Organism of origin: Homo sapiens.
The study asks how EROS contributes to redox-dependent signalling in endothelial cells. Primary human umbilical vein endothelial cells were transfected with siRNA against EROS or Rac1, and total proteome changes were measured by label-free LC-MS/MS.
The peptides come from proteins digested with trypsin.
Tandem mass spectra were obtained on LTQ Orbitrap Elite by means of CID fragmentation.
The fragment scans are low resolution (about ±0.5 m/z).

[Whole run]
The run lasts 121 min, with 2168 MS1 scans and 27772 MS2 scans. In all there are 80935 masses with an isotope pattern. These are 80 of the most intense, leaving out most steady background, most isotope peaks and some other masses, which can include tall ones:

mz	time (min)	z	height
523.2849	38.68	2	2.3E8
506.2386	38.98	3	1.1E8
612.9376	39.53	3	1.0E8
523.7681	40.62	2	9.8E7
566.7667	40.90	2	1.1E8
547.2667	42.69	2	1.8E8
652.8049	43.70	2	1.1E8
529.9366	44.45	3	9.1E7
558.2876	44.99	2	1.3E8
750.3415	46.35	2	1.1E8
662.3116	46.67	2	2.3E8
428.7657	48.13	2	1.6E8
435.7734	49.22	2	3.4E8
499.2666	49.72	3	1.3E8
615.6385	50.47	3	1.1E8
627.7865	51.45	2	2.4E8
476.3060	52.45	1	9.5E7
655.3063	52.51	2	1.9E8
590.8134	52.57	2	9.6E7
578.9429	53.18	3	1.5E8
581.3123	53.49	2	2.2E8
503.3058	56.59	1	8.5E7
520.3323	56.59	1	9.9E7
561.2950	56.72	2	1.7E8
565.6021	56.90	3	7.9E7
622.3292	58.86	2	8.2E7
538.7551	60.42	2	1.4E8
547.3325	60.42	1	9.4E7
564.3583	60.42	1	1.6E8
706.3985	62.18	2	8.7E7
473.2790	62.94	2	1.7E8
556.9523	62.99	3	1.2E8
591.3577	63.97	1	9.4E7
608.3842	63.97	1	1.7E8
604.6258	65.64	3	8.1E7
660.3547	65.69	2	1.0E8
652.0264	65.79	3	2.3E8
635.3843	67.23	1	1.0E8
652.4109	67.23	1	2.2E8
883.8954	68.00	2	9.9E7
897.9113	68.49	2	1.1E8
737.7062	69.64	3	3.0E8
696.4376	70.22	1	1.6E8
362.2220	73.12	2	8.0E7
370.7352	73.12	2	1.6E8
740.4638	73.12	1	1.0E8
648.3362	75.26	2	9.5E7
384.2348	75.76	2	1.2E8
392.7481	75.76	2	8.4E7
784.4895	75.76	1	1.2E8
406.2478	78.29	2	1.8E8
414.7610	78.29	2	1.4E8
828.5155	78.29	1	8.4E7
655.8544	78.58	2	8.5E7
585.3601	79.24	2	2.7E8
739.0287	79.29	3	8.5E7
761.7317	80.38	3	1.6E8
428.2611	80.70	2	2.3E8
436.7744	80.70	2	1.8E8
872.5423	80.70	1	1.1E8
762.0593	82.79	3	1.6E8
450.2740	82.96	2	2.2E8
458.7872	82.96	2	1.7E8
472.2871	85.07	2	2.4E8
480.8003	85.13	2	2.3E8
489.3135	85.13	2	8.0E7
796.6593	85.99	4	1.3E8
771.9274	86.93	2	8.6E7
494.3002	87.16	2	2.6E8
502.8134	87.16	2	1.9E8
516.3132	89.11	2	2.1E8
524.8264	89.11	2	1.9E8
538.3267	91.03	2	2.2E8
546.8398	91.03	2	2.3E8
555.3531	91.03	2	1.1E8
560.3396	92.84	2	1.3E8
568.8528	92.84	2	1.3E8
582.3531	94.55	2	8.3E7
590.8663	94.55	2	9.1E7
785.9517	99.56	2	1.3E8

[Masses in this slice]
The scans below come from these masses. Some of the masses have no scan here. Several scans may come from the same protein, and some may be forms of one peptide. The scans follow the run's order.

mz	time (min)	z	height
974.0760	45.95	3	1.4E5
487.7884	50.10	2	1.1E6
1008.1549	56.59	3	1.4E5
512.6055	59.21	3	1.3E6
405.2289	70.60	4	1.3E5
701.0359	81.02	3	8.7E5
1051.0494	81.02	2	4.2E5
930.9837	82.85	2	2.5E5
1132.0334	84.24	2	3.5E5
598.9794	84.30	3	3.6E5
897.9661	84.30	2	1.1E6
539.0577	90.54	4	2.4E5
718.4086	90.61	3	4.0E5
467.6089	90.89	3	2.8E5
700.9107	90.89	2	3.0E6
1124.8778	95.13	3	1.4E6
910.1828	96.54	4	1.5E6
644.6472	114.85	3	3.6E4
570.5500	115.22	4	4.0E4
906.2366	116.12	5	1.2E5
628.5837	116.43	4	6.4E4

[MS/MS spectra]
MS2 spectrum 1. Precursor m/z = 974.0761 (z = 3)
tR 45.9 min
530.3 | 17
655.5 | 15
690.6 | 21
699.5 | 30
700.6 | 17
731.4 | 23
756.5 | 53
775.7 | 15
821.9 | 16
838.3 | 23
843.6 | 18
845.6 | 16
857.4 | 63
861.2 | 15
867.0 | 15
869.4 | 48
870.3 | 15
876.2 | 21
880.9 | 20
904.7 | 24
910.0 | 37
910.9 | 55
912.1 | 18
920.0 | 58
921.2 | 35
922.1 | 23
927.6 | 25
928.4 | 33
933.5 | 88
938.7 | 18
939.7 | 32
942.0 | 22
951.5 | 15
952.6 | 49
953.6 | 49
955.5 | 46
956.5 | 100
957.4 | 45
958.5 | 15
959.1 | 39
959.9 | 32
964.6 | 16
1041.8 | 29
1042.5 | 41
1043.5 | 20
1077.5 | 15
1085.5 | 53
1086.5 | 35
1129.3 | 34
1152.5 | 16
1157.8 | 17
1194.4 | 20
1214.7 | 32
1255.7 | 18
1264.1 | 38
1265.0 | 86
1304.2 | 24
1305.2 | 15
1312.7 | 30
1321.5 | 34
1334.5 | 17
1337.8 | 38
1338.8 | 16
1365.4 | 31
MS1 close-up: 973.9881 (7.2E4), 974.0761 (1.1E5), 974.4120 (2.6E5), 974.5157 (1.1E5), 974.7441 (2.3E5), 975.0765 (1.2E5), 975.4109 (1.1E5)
Fragment matches: 838.3 -> y9, 699.5 -> b13++, 756.5 -> b14++ +N, 869.4 -> b16++ +PE, 920.0 -> b17++ +T, 1041.8 -> b19++ +IM, 1085.5 -> b20++ +S, 1129.3 -> b21++ +S, 1157.8 -> b22++ +G, 1214.7 -> b23++ +N, 1264.1 -> b24++ +V, 1321.5 -> b25++ +N, 1312.7 -> y13 or b25-NH3++
Candidate: SDNSSHPQKDEGDNPETIMSSGNVNSSS
Estimated confidence: probable
Runners-up: -
Protein: Sphingosine 1-phosphate receptor 1 (S1PR1, P21453)

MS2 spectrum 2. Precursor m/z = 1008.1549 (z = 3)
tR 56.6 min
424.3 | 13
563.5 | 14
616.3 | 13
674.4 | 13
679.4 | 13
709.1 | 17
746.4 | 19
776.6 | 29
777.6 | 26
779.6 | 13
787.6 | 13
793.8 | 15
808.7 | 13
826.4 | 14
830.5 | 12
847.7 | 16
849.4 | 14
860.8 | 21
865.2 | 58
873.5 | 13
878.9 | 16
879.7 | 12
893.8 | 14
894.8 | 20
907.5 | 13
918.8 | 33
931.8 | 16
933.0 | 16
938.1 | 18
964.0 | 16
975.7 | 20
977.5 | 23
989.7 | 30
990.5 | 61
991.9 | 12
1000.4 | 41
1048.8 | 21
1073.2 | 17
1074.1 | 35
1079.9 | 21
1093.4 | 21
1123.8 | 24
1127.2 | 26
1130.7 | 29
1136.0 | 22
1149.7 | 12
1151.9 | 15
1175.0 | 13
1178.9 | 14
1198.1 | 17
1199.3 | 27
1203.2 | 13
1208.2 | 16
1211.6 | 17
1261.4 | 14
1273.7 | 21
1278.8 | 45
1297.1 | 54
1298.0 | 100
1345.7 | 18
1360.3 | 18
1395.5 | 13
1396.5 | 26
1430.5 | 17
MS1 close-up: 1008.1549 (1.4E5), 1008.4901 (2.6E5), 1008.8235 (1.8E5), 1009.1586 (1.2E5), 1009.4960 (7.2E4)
Fragment matches: 977.5 -> y9, 1048.8 -> y10 +A, 1149.7 -> y11 +T, 1278.8 -> y12 +E, 893.8 -> y16++, 1079.9 -> y19++ +NEE, 1297.1 -> y23++, 865.2 -> y23+++, 931.8 -> y25+++ +AE, 1073.2 -> b19++, 1123.8 -> b20++ +T, 1345.7 -> b24++, 1395.5 -> b25++ +V
Candidate: TEAEPTHVNEEKLEHETAVTVSEEVSK
Estimated confidence: probable
Runners-up: -
Protein: A-kinase anchor protein 12 (AKAP12, Q02952)

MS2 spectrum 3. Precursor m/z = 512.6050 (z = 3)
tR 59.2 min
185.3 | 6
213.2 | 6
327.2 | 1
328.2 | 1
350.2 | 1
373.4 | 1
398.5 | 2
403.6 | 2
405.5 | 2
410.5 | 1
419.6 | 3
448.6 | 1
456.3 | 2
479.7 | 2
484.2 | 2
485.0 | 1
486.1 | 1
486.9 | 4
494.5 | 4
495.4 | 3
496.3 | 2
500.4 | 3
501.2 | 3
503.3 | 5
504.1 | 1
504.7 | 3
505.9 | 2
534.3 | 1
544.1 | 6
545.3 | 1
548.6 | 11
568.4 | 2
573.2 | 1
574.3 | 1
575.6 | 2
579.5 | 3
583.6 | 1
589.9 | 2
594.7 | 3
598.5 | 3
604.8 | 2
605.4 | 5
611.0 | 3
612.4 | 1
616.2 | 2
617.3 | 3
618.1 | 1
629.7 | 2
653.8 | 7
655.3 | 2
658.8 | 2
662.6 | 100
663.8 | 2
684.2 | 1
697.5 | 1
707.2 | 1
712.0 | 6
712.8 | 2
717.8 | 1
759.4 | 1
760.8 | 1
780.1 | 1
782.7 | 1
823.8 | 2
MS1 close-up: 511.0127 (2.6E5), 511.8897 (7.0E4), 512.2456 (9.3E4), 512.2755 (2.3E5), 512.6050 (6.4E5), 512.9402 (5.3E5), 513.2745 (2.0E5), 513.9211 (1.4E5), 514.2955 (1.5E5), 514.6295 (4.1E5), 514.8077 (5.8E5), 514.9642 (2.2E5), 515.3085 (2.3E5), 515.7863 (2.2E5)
Fragment matches: 504.7 -> y5, 548.6 -> y10++, 662.6 -> y12++ +DL
Candidate: IVDLPDHIEVNSGK
Estimated confidence: secure
Runners-up: -
Protein: Angiopoietin-1 receptor (TEK, Q02763)

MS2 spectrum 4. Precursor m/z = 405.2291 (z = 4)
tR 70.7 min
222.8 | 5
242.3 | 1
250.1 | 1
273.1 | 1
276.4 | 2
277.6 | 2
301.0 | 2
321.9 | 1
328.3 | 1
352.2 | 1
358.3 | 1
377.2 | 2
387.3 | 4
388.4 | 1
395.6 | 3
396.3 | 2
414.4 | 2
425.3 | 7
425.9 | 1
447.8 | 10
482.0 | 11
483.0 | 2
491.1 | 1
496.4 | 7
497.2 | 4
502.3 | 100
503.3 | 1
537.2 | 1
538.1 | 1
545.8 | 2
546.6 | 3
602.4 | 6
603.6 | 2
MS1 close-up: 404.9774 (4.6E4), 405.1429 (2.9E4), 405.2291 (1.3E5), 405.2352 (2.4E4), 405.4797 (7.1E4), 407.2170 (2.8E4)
Fragment matches: 602.4 -> y12++, 502.3 -> b5, 482.0 -> b9++, 546.6 -> b11++ +GA, 503.3 -> b5 iso1
Candidate: TLSLSYNALGAPALAR
Estimated confidence: uncertain
Runners-up: -
Protein: Tonsoku-like protein (TONSL, Q96HA7), if the peptide is right

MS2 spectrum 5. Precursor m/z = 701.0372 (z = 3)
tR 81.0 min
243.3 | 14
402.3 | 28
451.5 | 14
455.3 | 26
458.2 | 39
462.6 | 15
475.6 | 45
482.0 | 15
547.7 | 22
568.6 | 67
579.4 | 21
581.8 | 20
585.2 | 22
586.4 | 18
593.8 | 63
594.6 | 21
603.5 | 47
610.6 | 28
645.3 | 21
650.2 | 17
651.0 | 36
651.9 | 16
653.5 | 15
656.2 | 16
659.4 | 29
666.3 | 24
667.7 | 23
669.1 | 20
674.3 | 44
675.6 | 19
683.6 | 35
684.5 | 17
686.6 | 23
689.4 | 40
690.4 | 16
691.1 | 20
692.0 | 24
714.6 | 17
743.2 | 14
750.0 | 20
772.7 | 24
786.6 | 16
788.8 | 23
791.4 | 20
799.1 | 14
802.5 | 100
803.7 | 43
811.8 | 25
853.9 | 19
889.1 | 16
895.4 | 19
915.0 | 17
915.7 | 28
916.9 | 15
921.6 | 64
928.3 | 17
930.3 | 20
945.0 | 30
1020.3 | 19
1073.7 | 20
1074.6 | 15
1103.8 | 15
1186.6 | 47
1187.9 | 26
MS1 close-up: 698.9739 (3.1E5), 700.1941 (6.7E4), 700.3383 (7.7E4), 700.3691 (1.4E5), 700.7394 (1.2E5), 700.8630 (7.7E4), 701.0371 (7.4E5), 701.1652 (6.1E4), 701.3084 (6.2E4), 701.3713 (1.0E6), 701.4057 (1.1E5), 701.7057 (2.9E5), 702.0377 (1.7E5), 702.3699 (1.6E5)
Fragment matches: 475.6 -> y4, 603.5 -> y5 +Q, 674.3 -> y6 +A, 802.5 -> y7 +Q, 915.7 -> y8 +I, 930.3 -> y16++, 243.3 -> b2 +LE, 1073.7 -> b9, 1186.6 -> b10 +L, 593.8 -> b10++, 714.6 -> b12++ +IQ, 750.0 -> b13++ +A, 921.6 -> b16++ +QNT, 458.2 -> y8++ or y4-NH3, 916.9 -> y8 iso1, 1074.6 -> b9 iso1
Candidate: LELNSMQEQLIQAQNTLK
Estimated confidence: probable
Runners-up: -
Protein: Early endosome antigen 1 (EEA1, Q15075)

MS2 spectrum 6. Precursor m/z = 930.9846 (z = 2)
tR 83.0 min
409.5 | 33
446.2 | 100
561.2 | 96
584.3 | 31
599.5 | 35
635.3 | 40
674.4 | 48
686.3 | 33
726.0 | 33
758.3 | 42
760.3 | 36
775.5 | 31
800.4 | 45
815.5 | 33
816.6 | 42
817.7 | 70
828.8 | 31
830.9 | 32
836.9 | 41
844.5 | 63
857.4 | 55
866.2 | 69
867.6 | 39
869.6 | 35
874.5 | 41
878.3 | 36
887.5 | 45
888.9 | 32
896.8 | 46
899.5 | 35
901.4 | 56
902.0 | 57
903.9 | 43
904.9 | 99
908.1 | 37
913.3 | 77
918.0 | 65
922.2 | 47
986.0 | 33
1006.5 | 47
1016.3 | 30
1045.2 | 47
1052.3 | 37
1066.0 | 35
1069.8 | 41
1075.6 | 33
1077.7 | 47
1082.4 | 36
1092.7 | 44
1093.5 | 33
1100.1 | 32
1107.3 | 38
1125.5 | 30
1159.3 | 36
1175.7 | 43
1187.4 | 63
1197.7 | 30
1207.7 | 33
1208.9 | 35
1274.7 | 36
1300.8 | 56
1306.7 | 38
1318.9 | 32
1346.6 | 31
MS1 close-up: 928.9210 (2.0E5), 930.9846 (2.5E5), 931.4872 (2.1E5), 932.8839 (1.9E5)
Fragment matches: 446.2 -> y4, 561.2 -> y5 +D, 674.4 -> y6 +I, 844.5 -> y8 +GL, 1175.7 -> y11 +ETT, 1306.7 -> y12 +M, 874.5 -> y16++, 686.3 -> b6, 815.5 -> b7 +E, 1300.8 -> b12, 922.2 -> p-H2O++
Candidate: LISLQMETTGLIDPDSK
Estimated confidence: secure
Runners-up: -
Protein: Microtubule-actin cross-linking factor 1, isoforms 1/2/3/4/5 (MACF1, Q9UPN3)

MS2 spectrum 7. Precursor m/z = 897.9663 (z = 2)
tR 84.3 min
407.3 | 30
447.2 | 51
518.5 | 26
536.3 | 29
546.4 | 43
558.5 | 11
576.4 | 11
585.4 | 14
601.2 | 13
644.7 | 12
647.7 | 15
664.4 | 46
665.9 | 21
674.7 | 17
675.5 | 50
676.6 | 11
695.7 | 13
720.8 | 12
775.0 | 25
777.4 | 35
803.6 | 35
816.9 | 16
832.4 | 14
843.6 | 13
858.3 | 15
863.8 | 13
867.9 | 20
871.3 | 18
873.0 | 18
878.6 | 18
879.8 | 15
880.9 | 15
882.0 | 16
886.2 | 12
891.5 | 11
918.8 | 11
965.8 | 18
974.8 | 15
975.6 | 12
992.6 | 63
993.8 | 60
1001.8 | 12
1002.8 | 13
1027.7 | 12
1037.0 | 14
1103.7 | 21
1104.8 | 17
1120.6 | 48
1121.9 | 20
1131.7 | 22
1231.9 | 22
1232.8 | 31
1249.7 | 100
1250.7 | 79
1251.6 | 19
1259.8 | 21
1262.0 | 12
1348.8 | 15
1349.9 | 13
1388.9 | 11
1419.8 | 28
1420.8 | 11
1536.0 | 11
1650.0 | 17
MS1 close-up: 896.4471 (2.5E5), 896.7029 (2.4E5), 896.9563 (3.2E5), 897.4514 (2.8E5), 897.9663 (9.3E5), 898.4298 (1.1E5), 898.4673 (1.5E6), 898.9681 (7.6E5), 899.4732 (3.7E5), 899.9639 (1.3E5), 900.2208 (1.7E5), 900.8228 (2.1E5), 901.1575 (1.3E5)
Fragment matches: 407.3 -> y3 +FLK, 536.3 -> y4 +E, 664.4 -> y5 +Q, 777.4 -> y6 +L, 878.6 -> y7 +T, 992.6 -> y8 +N, 1120.6 -> y9 +Q, 1249.7 -> y10 +E, 1348.8 -> y11 +V, 1419.8 -> y12 +A, 775.0 -> y13++ +E, 447.2 -> b4, 546.4 -> b5 +V, 803.6 -> b7 +EQ, 1131.7 -> b10 +NTL, 1250.7 -> y10 iso1, 1349.9 -> y11 iso1, 1420.8 -> y12 iso1
Candidate: FVEAVEQNTLQEFLK
Estimated confidence: secure
Runners-up: -
Protein: SH3 domain-binding glutamic acid-rich-like protein 3 (SH3BGRL3, Q9H299)

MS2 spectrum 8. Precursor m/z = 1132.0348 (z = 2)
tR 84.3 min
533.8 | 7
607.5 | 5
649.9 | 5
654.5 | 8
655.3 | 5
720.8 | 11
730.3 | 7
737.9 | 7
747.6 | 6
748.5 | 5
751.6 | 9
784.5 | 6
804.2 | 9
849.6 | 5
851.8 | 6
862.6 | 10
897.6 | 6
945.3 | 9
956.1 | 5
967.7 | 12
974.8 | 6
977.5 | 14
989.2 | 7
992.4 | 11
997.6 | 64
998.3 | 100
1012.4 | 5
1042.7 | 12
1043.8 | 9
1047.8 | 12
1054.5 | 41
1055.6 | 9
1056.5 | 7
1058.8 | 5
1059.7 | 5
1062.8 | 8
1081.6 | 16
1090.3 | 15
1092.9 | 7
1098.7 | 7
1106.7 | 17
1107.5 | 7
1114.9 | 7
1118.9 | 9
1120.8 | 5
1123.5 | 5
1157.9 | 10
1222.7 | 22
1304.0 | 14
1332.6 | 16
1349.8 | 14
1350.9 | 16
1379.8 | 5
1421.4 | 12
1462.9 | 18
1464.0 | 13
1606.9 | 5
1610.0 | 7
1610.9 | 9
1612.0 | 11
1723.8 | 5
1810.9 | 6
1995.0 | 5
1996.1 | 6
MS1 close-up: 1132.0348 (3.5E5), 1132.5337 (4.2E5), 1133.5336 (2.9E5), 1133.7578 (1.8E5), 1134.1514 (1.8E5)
Fragment matches: 747.6 -> y7, 862.6 -> y8 +D, 1106.7 -> y10 +DE, 1349.8 -> y12 +QD, 1462.9 -> y13 +L, 1610.0 -> y14 +F, 997.6 -> y18++, 654.5 -> b7, 1042.7 -> b10 +FLQ, 1157.9 -> b11 +D, 974.8 -> y9-NH3, 1332.6 -> y12-NH3, 1043.8 -> b10 iso1, 1107.5 -> y10 iso1, 1464.0 -> y13 iso1
Candidate: GVIPSSLFLQDDEDDDELAGK
Estimated confidence: probable
Runners-up: -
Protein: Wolframin (WFS1, O76024)

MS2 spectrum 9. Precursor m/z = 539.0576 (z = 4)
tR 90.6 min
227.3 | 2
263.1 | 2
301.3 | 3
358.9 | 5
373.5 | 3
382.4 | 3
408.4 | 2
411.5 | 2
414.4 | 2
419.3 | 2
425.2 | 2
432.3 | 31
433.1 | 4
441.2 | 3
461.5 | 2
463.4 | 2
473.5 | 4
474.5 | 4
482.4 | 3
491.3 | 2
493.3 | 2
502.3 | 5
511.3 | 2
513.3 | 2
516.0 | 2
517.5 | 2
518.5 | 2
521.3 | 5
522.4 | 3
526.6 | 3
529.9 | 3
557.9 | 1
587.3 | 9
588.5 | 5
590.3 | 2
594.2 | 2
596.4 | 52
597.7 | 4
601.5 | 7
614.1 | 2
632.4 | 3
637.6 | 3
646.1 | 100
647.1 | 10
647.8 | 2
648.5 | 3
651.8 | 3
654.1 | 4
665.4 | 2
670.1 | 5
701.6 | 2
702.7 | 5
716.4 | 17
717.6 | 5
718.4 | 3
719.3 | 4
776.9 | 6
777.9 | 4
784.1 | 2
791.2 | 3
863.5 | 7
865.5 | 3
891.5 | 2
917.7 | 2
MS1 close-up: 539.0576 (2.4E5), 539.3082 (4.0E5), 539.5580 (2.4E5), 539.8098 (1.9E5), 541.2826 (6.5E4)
Fragment matches: 502.3 -> y4, 601.5 -> y5 +V, 716.4 -> y6 +D, 863.5 -> y7 +F, 432.3 -> y7++, 596.4 -> b12++, 646.1 -> b13++ +V, 776.9 -> b15++ +FD, 587.3 -> b12-H2O++, 717.6 -> y6 iso1
Candidate: GHPGIIPPHATLVFDVELLK
Estimated confidence: secure
Runners-up: -
Protein: Peptidyl-prolyl cis-trans isomerase FKBP1A (FKBP1A, P62942) (or a close relative)

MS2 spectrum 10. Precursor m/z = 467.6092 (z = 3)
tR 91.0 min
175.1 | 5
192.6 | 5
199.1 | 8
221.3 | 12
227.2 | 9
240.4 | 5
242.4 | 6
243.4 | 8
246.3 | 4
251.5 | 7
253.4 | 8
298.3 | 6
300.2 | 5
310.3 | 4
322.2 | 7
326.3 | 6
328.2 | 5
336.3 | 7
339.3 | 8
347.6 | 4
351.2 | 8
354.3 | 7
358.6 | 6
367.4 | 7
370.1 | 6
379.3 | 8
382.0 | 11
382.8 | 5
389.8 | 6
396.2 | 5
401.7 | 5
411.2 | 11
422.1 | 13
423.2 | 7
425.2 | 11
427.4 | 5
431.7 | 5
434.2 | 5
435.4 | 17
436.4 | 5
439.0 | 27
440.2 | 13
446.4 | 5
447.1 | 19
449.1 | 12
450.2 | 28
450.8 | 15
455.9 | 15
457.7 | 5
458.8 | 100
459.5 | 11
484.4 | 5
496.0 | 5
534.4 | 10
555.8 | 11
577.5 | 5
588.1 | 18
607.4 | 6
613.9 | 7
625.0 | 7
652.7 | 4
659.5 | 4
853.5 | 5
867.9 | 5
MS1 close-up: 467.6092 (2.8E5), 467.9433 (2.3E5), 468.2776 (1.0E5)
Fragment matches: 175.1 -> y1 +R, 246.3 -> y2 +A, 458.8 -> y8++, 588.1 -> y11++ +GIS, 227.2 -> b2 +LL, 484.4 -> b5 +GIS, 613.9 -> b12++, 199.1 -> a2 or b4++, 450.2 -> b9++ or y8-H2O++
Candidate: LLGISSDVIEKAR
Estimated confidence: probable
Runners-up: -
Protein: Gastrotropin (FABP6, P51161)

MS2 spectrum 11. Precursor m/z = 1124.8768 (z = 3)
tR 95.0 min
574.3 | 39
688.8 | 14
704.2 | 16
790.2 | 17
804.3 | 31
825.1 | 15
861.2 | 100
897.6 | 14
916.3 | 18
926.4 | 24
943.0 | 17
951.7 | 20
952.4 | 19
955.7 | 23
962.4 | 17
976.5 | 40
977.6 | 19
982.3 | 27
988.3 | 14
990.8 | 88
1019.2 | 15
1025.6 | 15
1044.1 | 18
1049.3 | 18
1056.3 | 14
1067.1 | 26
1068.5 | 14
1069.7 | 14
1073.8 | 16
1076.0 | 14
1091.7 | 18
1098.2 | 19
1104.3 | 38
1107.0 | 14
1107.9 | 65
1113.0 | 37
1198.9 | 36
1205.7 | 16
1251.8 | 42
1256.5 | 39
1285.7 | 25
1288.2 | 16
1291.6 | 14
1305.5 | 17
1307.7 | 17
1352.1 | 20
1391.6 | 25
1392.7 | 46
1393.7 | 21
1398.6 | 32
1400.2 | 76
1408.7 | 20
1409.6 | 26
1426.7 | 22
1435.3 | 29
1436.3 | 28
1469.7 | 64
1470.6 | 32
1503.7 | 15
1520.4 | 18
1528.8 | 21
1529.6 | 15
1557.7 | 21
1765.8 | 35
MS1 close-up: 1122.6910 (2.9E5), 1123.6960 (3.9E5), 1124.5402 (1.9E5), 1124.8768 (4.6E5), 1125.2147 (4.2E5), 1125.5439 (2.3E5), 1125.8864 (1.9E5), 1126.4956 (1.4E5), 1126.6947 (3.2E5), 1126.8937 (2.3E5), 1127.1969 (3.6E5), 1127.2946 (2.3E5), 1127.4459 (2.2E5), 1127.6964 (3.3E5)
Fragment matches: 574.3 -> y5, 976.5 -> y9, 1091.7 -> y10 +D, 1392.7 -> y13 +STL, 1765.8 -> y16 +NMQ, 952.4 -> y17++ +H, 1044.1 -> y19++ +IA, 1352.1 -> y24++, 1408.7 -> y25++ +L, 1285.7 -> b11, 1398.6 -> b12 +I, 1469.7 -> b13 +A, 804.3 -> b14++ +H, 861.2 -> b15++ +N, 926.4 -> b16++ +M, 990.8 -> b17++ +Q, 1198.9 -> b21++, 1256.5 -> b22++ +D, 1291.6 -> b23++ +A, 1435.3 -> b26++ +TDA, 1503.7 -> y14-NH3, 943.0 -> y17-H2O++, 1520.4 -> y27-H2O++, 977.6 -> y9 iso1, 1393.7 -> y13 iso1, 1470.6 -> b13 iso1
Candidate: NLSQILSDREEIAHNMQSTLDDATDAWGIK as its M+1 isotope
Estimated confidence: favoured
Runners-up: NLSQILSDREEIAHNMQ[Deamidated]STLDDATDAWGIK - outside chance; NLSQILSDREEIAHN[Deamidated]MQSTLDDATDAWGIK - outside chance
Protein: Stomatin (STOM, P27105)

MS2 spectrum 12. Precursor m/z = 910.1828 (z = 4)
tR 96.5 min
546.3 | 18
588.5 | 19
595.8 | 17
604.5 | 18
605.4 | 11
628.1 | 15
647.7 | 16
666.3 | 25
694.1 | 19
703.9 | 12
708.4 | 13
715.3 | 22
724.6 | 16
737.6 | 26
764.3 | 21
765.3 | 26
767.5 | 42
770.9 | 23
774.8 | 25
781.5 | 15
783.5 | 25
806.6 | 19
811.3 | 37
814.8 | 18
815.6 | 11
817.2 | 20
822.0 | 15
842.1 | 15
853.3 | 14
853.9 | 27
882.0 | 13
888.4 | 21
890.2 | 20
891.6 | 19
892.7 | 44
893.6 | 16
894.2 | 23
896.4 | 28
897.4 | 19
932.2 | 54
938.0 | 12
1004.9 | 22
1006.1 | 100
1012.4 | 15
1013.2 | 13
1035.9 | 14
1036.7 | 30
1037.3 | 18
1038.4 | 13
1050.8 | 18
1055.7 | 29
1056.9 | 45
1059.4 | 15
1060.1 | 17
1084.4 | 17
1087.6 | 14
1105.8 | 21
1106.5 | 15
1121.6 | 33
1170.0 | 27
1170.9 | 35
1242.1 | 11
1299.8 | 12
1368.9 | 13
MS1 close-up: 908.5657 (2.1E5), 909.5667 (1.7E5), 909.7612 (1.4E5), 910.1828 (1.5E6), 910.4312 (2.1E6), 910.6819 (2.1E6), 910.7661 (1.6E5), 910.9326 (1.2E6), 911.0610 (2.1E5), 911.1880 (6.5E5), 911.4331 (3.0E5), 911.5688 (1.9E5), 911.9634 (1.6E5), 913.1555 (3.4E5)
Fragment matches: -
Candidate: none found

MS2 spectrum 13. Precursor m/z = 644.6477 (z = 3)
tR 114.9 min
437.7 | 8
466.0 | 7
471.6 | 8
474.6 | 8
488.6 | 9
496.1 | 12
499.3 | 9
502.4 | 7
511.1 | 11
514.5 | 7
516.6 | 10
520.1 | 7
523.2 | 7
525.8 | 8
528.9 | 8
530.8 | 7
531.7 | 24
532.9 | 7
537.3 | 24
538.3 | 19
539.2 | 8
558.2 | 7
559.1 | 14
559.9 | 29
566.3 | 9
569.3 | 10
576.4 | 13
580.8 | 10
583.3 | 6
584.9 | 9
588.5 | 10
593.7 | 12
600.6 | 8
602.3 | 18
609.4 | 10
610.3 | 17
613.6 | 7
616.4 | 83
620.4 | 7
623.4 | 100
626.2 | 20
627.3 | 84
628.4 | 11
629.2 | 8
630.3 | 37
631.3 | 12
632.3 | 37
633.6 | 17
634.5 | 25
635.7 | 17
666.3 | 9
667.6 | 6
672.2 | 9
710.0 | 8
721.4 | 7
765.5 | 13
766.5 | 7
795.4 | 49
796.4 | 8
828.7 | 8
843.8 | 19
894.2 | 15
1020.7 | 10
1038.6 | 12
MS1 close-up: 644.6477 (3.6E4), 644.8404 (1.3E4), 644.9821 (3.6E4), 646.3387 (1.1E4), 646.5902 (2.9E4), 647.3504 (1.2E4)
Fragment matches: 537.3 -> y4, 666.3 -> y5 +E, 795.4 -> y6 +E, 843.8 -> y13++, 765.5 -> b6, 1038.6 -> b8 +SW, 766.5 -> b6 iso1, 796.4 -> y6 iso1
Candidate: FVYELLSWVEEMQMK
Estimated confidence: secure
Runners-up: -
Protein: Microtubule-actin cross-linking factor 1, isoforms 1/2/3/4/5 (MACF1, Q9UPN3)

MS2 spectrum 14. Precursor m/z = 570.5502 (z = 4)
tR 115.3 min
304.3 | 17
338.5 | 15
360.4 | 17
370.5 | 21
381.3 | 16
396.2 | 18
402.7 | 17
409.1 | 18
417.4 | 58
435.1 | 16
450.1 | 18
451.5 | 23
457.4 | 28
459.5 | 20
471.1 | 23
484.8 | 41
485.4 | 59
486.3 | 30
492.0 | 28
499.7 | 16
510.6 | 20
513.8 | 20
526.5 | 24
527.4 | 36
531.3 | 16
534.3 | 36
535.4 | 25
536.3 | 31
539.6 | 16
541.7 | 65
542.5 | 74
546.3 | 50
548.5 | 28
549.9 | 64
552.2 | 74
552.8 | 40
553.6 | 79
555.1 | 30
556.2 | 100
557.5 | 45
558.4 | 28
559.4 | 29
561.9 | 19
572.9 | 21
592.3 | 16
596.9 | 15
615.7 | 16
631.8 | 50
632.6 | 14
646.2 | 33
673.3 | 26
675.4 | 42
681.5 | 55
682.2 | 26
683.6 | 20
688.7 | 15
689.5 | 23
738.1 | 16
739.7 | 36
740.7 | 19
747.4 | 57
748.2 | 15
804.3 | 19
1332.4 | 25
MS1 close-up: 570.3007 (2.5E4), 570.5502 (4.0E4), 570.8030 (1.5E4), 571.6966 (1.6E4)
Fragment matches: 304.3 -> y2 +ER, 417.4 -> y3 +I, 546.3 -> y4 +E, 675.4 -> y5 +E, 338.5 -> y5++, 804.3 -> y6 +E, 402.7 -> y6++, 459.5 -> y7++ +L, 646.2 -> b11++, 681.5 -> b12++ +A, 738.1 -> b13++ +L
Candidate: LVMASLYHIYVALEEEIER as its M+1 isotope
Estimated confidence: secure
Runners-up: -
Protein: Heme oxygenase 1 (HMOX1, P09601)

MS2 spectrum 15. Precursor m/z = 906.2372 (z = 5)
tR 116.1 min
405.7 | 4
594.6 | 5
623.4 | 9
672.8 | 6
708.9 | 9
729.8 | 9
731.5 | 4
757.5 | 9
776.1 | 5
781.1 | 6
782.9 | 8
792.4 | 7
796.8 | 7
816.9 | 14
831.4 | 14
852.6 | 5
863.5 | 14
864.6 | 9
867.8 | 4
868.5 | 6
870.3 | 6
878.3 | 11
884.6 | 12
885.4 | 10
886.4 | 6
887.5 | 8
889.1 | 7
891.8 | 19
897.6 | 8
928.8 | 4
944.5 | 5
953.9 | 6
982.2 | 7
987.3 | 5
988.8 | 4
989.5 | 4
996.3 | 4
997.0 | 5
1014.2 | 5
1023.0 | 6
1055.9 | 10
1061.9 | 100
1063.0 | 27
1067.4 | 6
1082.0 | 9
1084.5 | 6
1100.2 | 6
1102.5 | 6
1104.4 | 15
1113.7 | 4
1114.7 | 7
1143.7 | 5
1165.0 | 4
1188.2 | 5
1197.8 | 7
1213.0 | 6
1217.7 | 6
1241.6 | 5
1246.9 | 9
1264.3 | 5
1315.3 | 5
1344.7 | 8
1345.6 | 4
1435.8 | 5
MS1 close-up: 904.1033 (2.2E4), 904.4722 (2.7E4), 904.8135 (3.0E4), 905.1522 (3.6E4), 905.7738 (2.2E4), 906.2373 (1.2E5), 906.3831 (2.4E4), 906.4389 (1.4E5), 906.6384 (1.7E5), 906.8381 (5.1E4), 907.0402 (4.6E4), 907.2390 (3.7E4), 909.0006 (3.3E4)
Fragment matches: -
Candidate: unknown

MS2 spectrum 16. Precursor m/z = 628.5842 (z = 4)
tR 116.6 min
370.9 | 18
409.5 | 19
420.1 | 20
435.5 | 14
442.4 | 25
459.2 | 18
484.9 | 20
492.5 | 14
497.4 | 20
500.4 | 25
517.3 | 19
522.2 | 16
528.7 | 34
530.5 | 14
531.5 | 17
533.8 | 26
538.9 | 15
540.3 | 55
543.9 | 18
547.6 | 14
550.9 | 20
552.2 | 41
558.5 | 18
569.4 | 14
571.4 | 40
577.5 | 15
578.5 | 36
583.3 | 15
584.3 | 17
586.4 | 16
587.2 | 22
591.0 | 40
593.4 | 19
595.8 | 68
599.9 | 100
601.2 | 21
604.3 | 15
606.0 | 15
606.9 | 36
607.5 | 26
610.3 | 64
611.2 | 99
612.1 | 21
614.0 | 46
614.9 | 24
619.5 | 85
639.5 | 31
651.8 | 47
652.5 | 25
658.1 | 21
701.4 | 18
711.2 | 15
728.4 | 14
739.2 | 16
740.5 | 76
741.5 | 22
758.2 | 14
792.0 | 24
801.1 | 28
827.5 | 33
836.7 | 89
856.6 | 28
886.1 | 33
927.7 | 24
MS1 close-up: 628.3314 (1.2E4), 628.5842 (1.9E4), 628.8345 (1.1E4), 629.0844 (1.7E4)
Fragment matches: 540.3 -> y4, 639.5 -> y5 +V, 740.5 -> y6 +T, 801.1 -> b14++, 836.7 -> b15++ +A, 886.1 -> b16++ +V, 409.5 -> y3 or a4, 927.7 -> y16++ or b17-H2O++, 741.5 -> y6 iso1
Candidate: IPILYGEVEKLEESAVTVMFDK as its M+1 isotope
Estimated confidence: favoured
Runners-up: -
Protein: Methionine adenosyltransferase 2 subunit beta (MAT2B, Q9NZL9), if the peptide is right

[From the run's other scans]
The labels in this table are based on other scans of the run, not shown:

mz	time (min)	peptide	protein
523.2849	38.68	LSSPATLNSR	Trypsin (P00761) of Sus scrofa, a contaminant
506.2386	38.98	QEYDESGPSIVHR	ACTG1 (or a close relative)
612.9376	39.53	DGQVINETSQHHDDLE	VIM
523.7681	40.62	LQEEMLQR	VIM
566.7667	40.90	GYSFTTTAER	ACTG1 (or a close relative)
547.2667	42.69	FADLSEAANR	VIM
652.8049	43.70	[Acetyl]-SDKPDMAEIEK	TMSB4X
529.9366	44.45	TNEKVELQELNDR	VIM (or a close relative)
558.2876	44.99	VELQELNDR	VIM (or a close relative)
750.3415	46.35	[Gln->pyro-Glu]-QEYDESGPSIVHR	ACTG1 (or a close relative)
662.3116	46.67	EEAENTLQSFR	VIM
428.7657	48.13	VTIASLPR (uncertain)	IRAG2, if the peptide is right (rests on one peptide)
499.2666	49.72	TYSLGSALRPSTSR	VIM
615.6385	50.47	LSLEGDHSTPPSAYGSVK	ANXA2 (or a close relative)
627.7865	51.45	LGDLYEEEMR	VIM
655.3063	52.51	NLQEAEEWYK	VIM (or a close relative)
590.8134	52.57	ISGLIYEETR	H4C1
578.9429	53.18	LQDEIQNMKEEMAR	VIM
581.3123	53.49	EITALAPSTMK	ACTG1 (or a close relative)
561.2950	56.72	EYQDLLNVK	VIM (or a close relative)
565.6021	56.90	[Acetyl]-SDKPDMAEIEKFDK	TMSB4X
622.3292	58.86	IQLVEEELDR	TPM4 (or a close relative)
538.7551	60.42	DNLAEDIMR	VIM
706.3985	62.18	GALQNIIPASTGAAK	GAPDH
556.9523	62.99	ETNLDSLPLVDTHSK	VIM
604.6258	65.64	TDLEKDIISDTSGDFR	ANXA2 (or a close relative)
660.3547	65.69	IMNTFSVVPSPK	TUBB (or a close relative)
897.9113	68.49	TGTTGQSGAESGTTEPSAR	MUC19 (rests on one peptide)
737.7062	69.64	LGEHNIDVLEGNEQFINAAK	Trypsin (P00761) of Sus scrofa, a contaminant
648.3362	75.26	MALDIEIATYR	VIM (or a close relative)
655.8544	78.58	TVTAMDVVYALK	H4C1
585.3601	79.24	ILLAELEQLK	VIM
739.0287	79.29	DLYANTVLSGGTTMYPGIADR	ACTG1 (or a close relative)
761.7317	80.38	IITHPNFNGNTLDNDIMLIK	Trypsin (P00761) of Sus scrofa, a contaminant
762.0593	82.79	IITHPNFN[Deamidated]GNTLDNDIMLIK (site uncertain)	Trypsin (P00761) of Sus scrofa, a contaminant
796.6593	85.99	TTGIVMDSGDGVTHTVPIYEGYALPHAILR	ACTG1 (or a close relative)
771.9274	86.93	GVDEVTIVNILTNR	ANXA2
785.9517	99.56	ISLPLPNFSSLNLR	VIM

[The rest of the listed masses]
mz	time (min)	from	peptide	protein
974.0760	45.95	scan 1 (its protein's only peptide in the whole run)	SDNSSHPQKDEGDNPETIMSSGNVNSSS	S1PR1 (rests on one peptide)
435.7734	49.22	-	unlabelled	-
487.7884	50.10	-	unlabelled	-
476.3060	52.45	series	likely an ethoxylated polymer, in a series 44.026 Da apart in neutral mass	-
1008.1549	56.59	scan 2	TEAEPTHVNEEKLEHETAVTVSEEVSK	AKAP12
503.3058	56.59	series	likely an ethoxylated polymer, in a series 44.026 Da apart in neutral mass	-
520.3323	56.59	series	likely an ethoxylated polymer, in a series 44.026 Da apart in neutral mass	-
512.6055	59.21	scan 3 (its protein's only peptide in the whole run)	IVDLPDHIEVNSGK	TEK (rests on one peptide)
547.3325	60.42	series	likely an ethoxylated polymer, in a series 44.026 Da apart in neutral mass	-
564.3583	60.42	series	likely an ethoxylated polymer, in a series 44.026 Da apart in neutral mass	-
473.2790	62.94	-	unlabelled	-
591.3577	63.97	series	likely an ethoxylated polymer, in a series 44.026 Da apart in neutral mass	-
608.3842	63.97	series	likely an ethoxylated polymer, in a series 44.026 Da apart in neutral mass	-
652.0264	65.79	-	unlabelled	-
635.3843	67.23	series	likely an ethoxylated polymer, in a series 44.026 Da apart in neutral mass	-
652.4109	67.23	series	likely an ethoxylated polymer, in a series 44.026 Da apart in neutral mass	-
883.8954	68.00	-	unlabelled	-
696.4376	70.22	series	likely an ethoxylated polymer, in a series 44.026 Da apart in neutral mass	-
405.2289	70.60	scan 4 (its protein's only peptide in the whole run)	TLSLSYNALGAPALAR (uncertain)	TONSL, if the peptide is right (rests on one peptide)
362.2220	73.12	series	likely an ethoxylated polymer, in a series 44.026 Da apart in neutral mass	-
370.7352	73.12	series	likely an ethoxylated polymer, in a series 44.026 Da apart in neutral mass	-
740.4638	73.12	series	likely an ethoxylated polymer, in a series 44.026 Da apart in neutral mass	-
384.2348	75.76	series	likely an ethoxylated polymer, in a series 44.026 Da apart in neutral mass	-
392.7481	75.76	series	likely an ethoxylated polymer, in a series 44.026 Da apart in neutral mass	-
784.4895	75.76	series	likely an ethoxylated polymer, in a series 44.026 Da apart in neutral mass	-
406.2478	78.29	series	likely an ethoxylated polymer, in a series 44.026 Da apart in neutral mass	-
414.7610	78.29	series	likely an ethoxylated polymer, in a series 44.026 Da apart in neutral mass	-
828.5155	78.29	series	likely an ethoxylated polymer, in a series 44.026 Da apart in neutral mass	-
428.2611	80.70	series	likely an ethoxylated polymer, in a series 44.026 Da apart in neutral mass	-
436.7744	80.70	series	likely an ethoxylated polymer, in a series 44.026 Da apart in neutral mass	-
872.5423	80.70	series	likely an ethoxylated polymer, in a series 44.026 Da apart in neutral mass	-
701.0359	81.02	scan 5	LELNSMQEQLIQAQNTLK	EEA1
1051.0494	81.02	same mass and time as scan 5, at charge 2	LELNSMQEQLIQAQNTLK	EEA1
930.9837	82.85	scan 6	LISLQMETTGLIDPDSK	MACF1
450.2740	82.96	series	likely an ethoxylated polymer, in a series 44.026 Da apart in neutral mass	-
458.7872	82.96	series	likely an ethoxylated polymer, in a series 44.026 Da apart in neutral mass	-
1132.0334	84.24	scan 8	GVIPSSLFLQDDEDDDELAGK	WFS1
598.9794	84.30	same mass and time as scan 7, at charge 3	FVEAVEQNTLQEFLK	SH3BGRL3
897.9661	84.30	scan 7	FVEAVEQNTLQEFLK	SH3BGRL3
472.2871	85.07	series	likely an ethoxylated polymer, in a series 44.026 Da apart in neutral mass	-
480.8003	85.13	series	likely an ethoxylated polymer, in a series 44.026 Da apart in neutral mass	-
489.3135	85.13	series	likely an ethoxylated polymer, in a series 44.026 Da apart in neutral mass	-
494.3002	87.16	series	likely an ethoxylated polymer, in a series 44.026 Da apart in neutral mass	-
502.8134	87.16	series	likely an ethoxylated polymer, in a series 44.026 Da apart in neutral mass	-
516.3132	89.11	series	likely an ethoxylated polymer, in a series 44.026 Da apart in neutral mass	-
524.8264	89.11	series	likely an ethoxylated polymer, in a series 44.026 Da apart in neutral mass	-
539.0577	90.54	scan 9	GHPGIIPPHATLVFDVELLK	FKBP1A (or a close relative)
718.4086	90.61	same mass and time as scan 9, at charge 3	GHPGIIPPHATLVFDVELLK	FKBP1A (or a close relative)
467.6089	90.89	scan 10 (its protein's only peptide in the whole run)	LLGISSDVIEKAR	FABP6 (rests on one peptide)
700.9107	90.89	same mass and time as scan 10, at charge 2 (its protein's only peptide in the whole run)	LLGISSDVIEKAR	FABP6 (rests on one peptide)
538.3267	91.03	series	likely an ethoxylated polymer, in a series 44.026 Da apart in neutral mass	-
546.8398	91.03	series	likely an ethoxylated polymer, in a series 44.026 Da apart in neutral mass	-
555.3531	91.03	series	likely an ethoxylated polymer, in a series 44.026 Da apart in neutral mass	-
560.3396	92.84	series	likely an ethoxylated polymer, in a series 44.026 Da apart in neutral mass	-
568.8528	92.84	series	likely an ethoxylated polymer, in a series 44.026 Da apart in neutral mass	-
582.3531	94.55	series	likely an ethoxylated polymer, in a series 44.026 Da apart in neutral mass	-
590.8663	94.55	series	likely an ethoxylated polymer, in a series 44.026 Da apart in neutral mass	-
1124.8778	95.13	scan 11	NLSQILSDREEIAHNMQSTLDDATDAWGIK as its M+1 isotope (modification uncertain)	STOM
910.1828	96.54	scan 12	unlabelled	-
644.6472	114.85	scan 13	FVYELLSWVEEMQMK	MACF1
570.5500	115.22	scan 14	LVMASLYHIYVALEEEIER as its M+1 isotope	HMOX1
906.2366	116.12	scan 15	unlabelled	-
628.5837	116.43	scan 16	IPILYGEVEKLEESAVTVMFDK as its M+1 isotope (uncertain)	MAT2B, if the peptide is right

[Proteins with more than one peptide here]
- Scans 6 and 13: 2 peptides of Microtubule-actin cross-linking factor 1, isoforms 1/2/3/4/5 (MACF1, Q9UPN3). These scans cover residues 588-602 and 2464-2480 of its 7388 residues.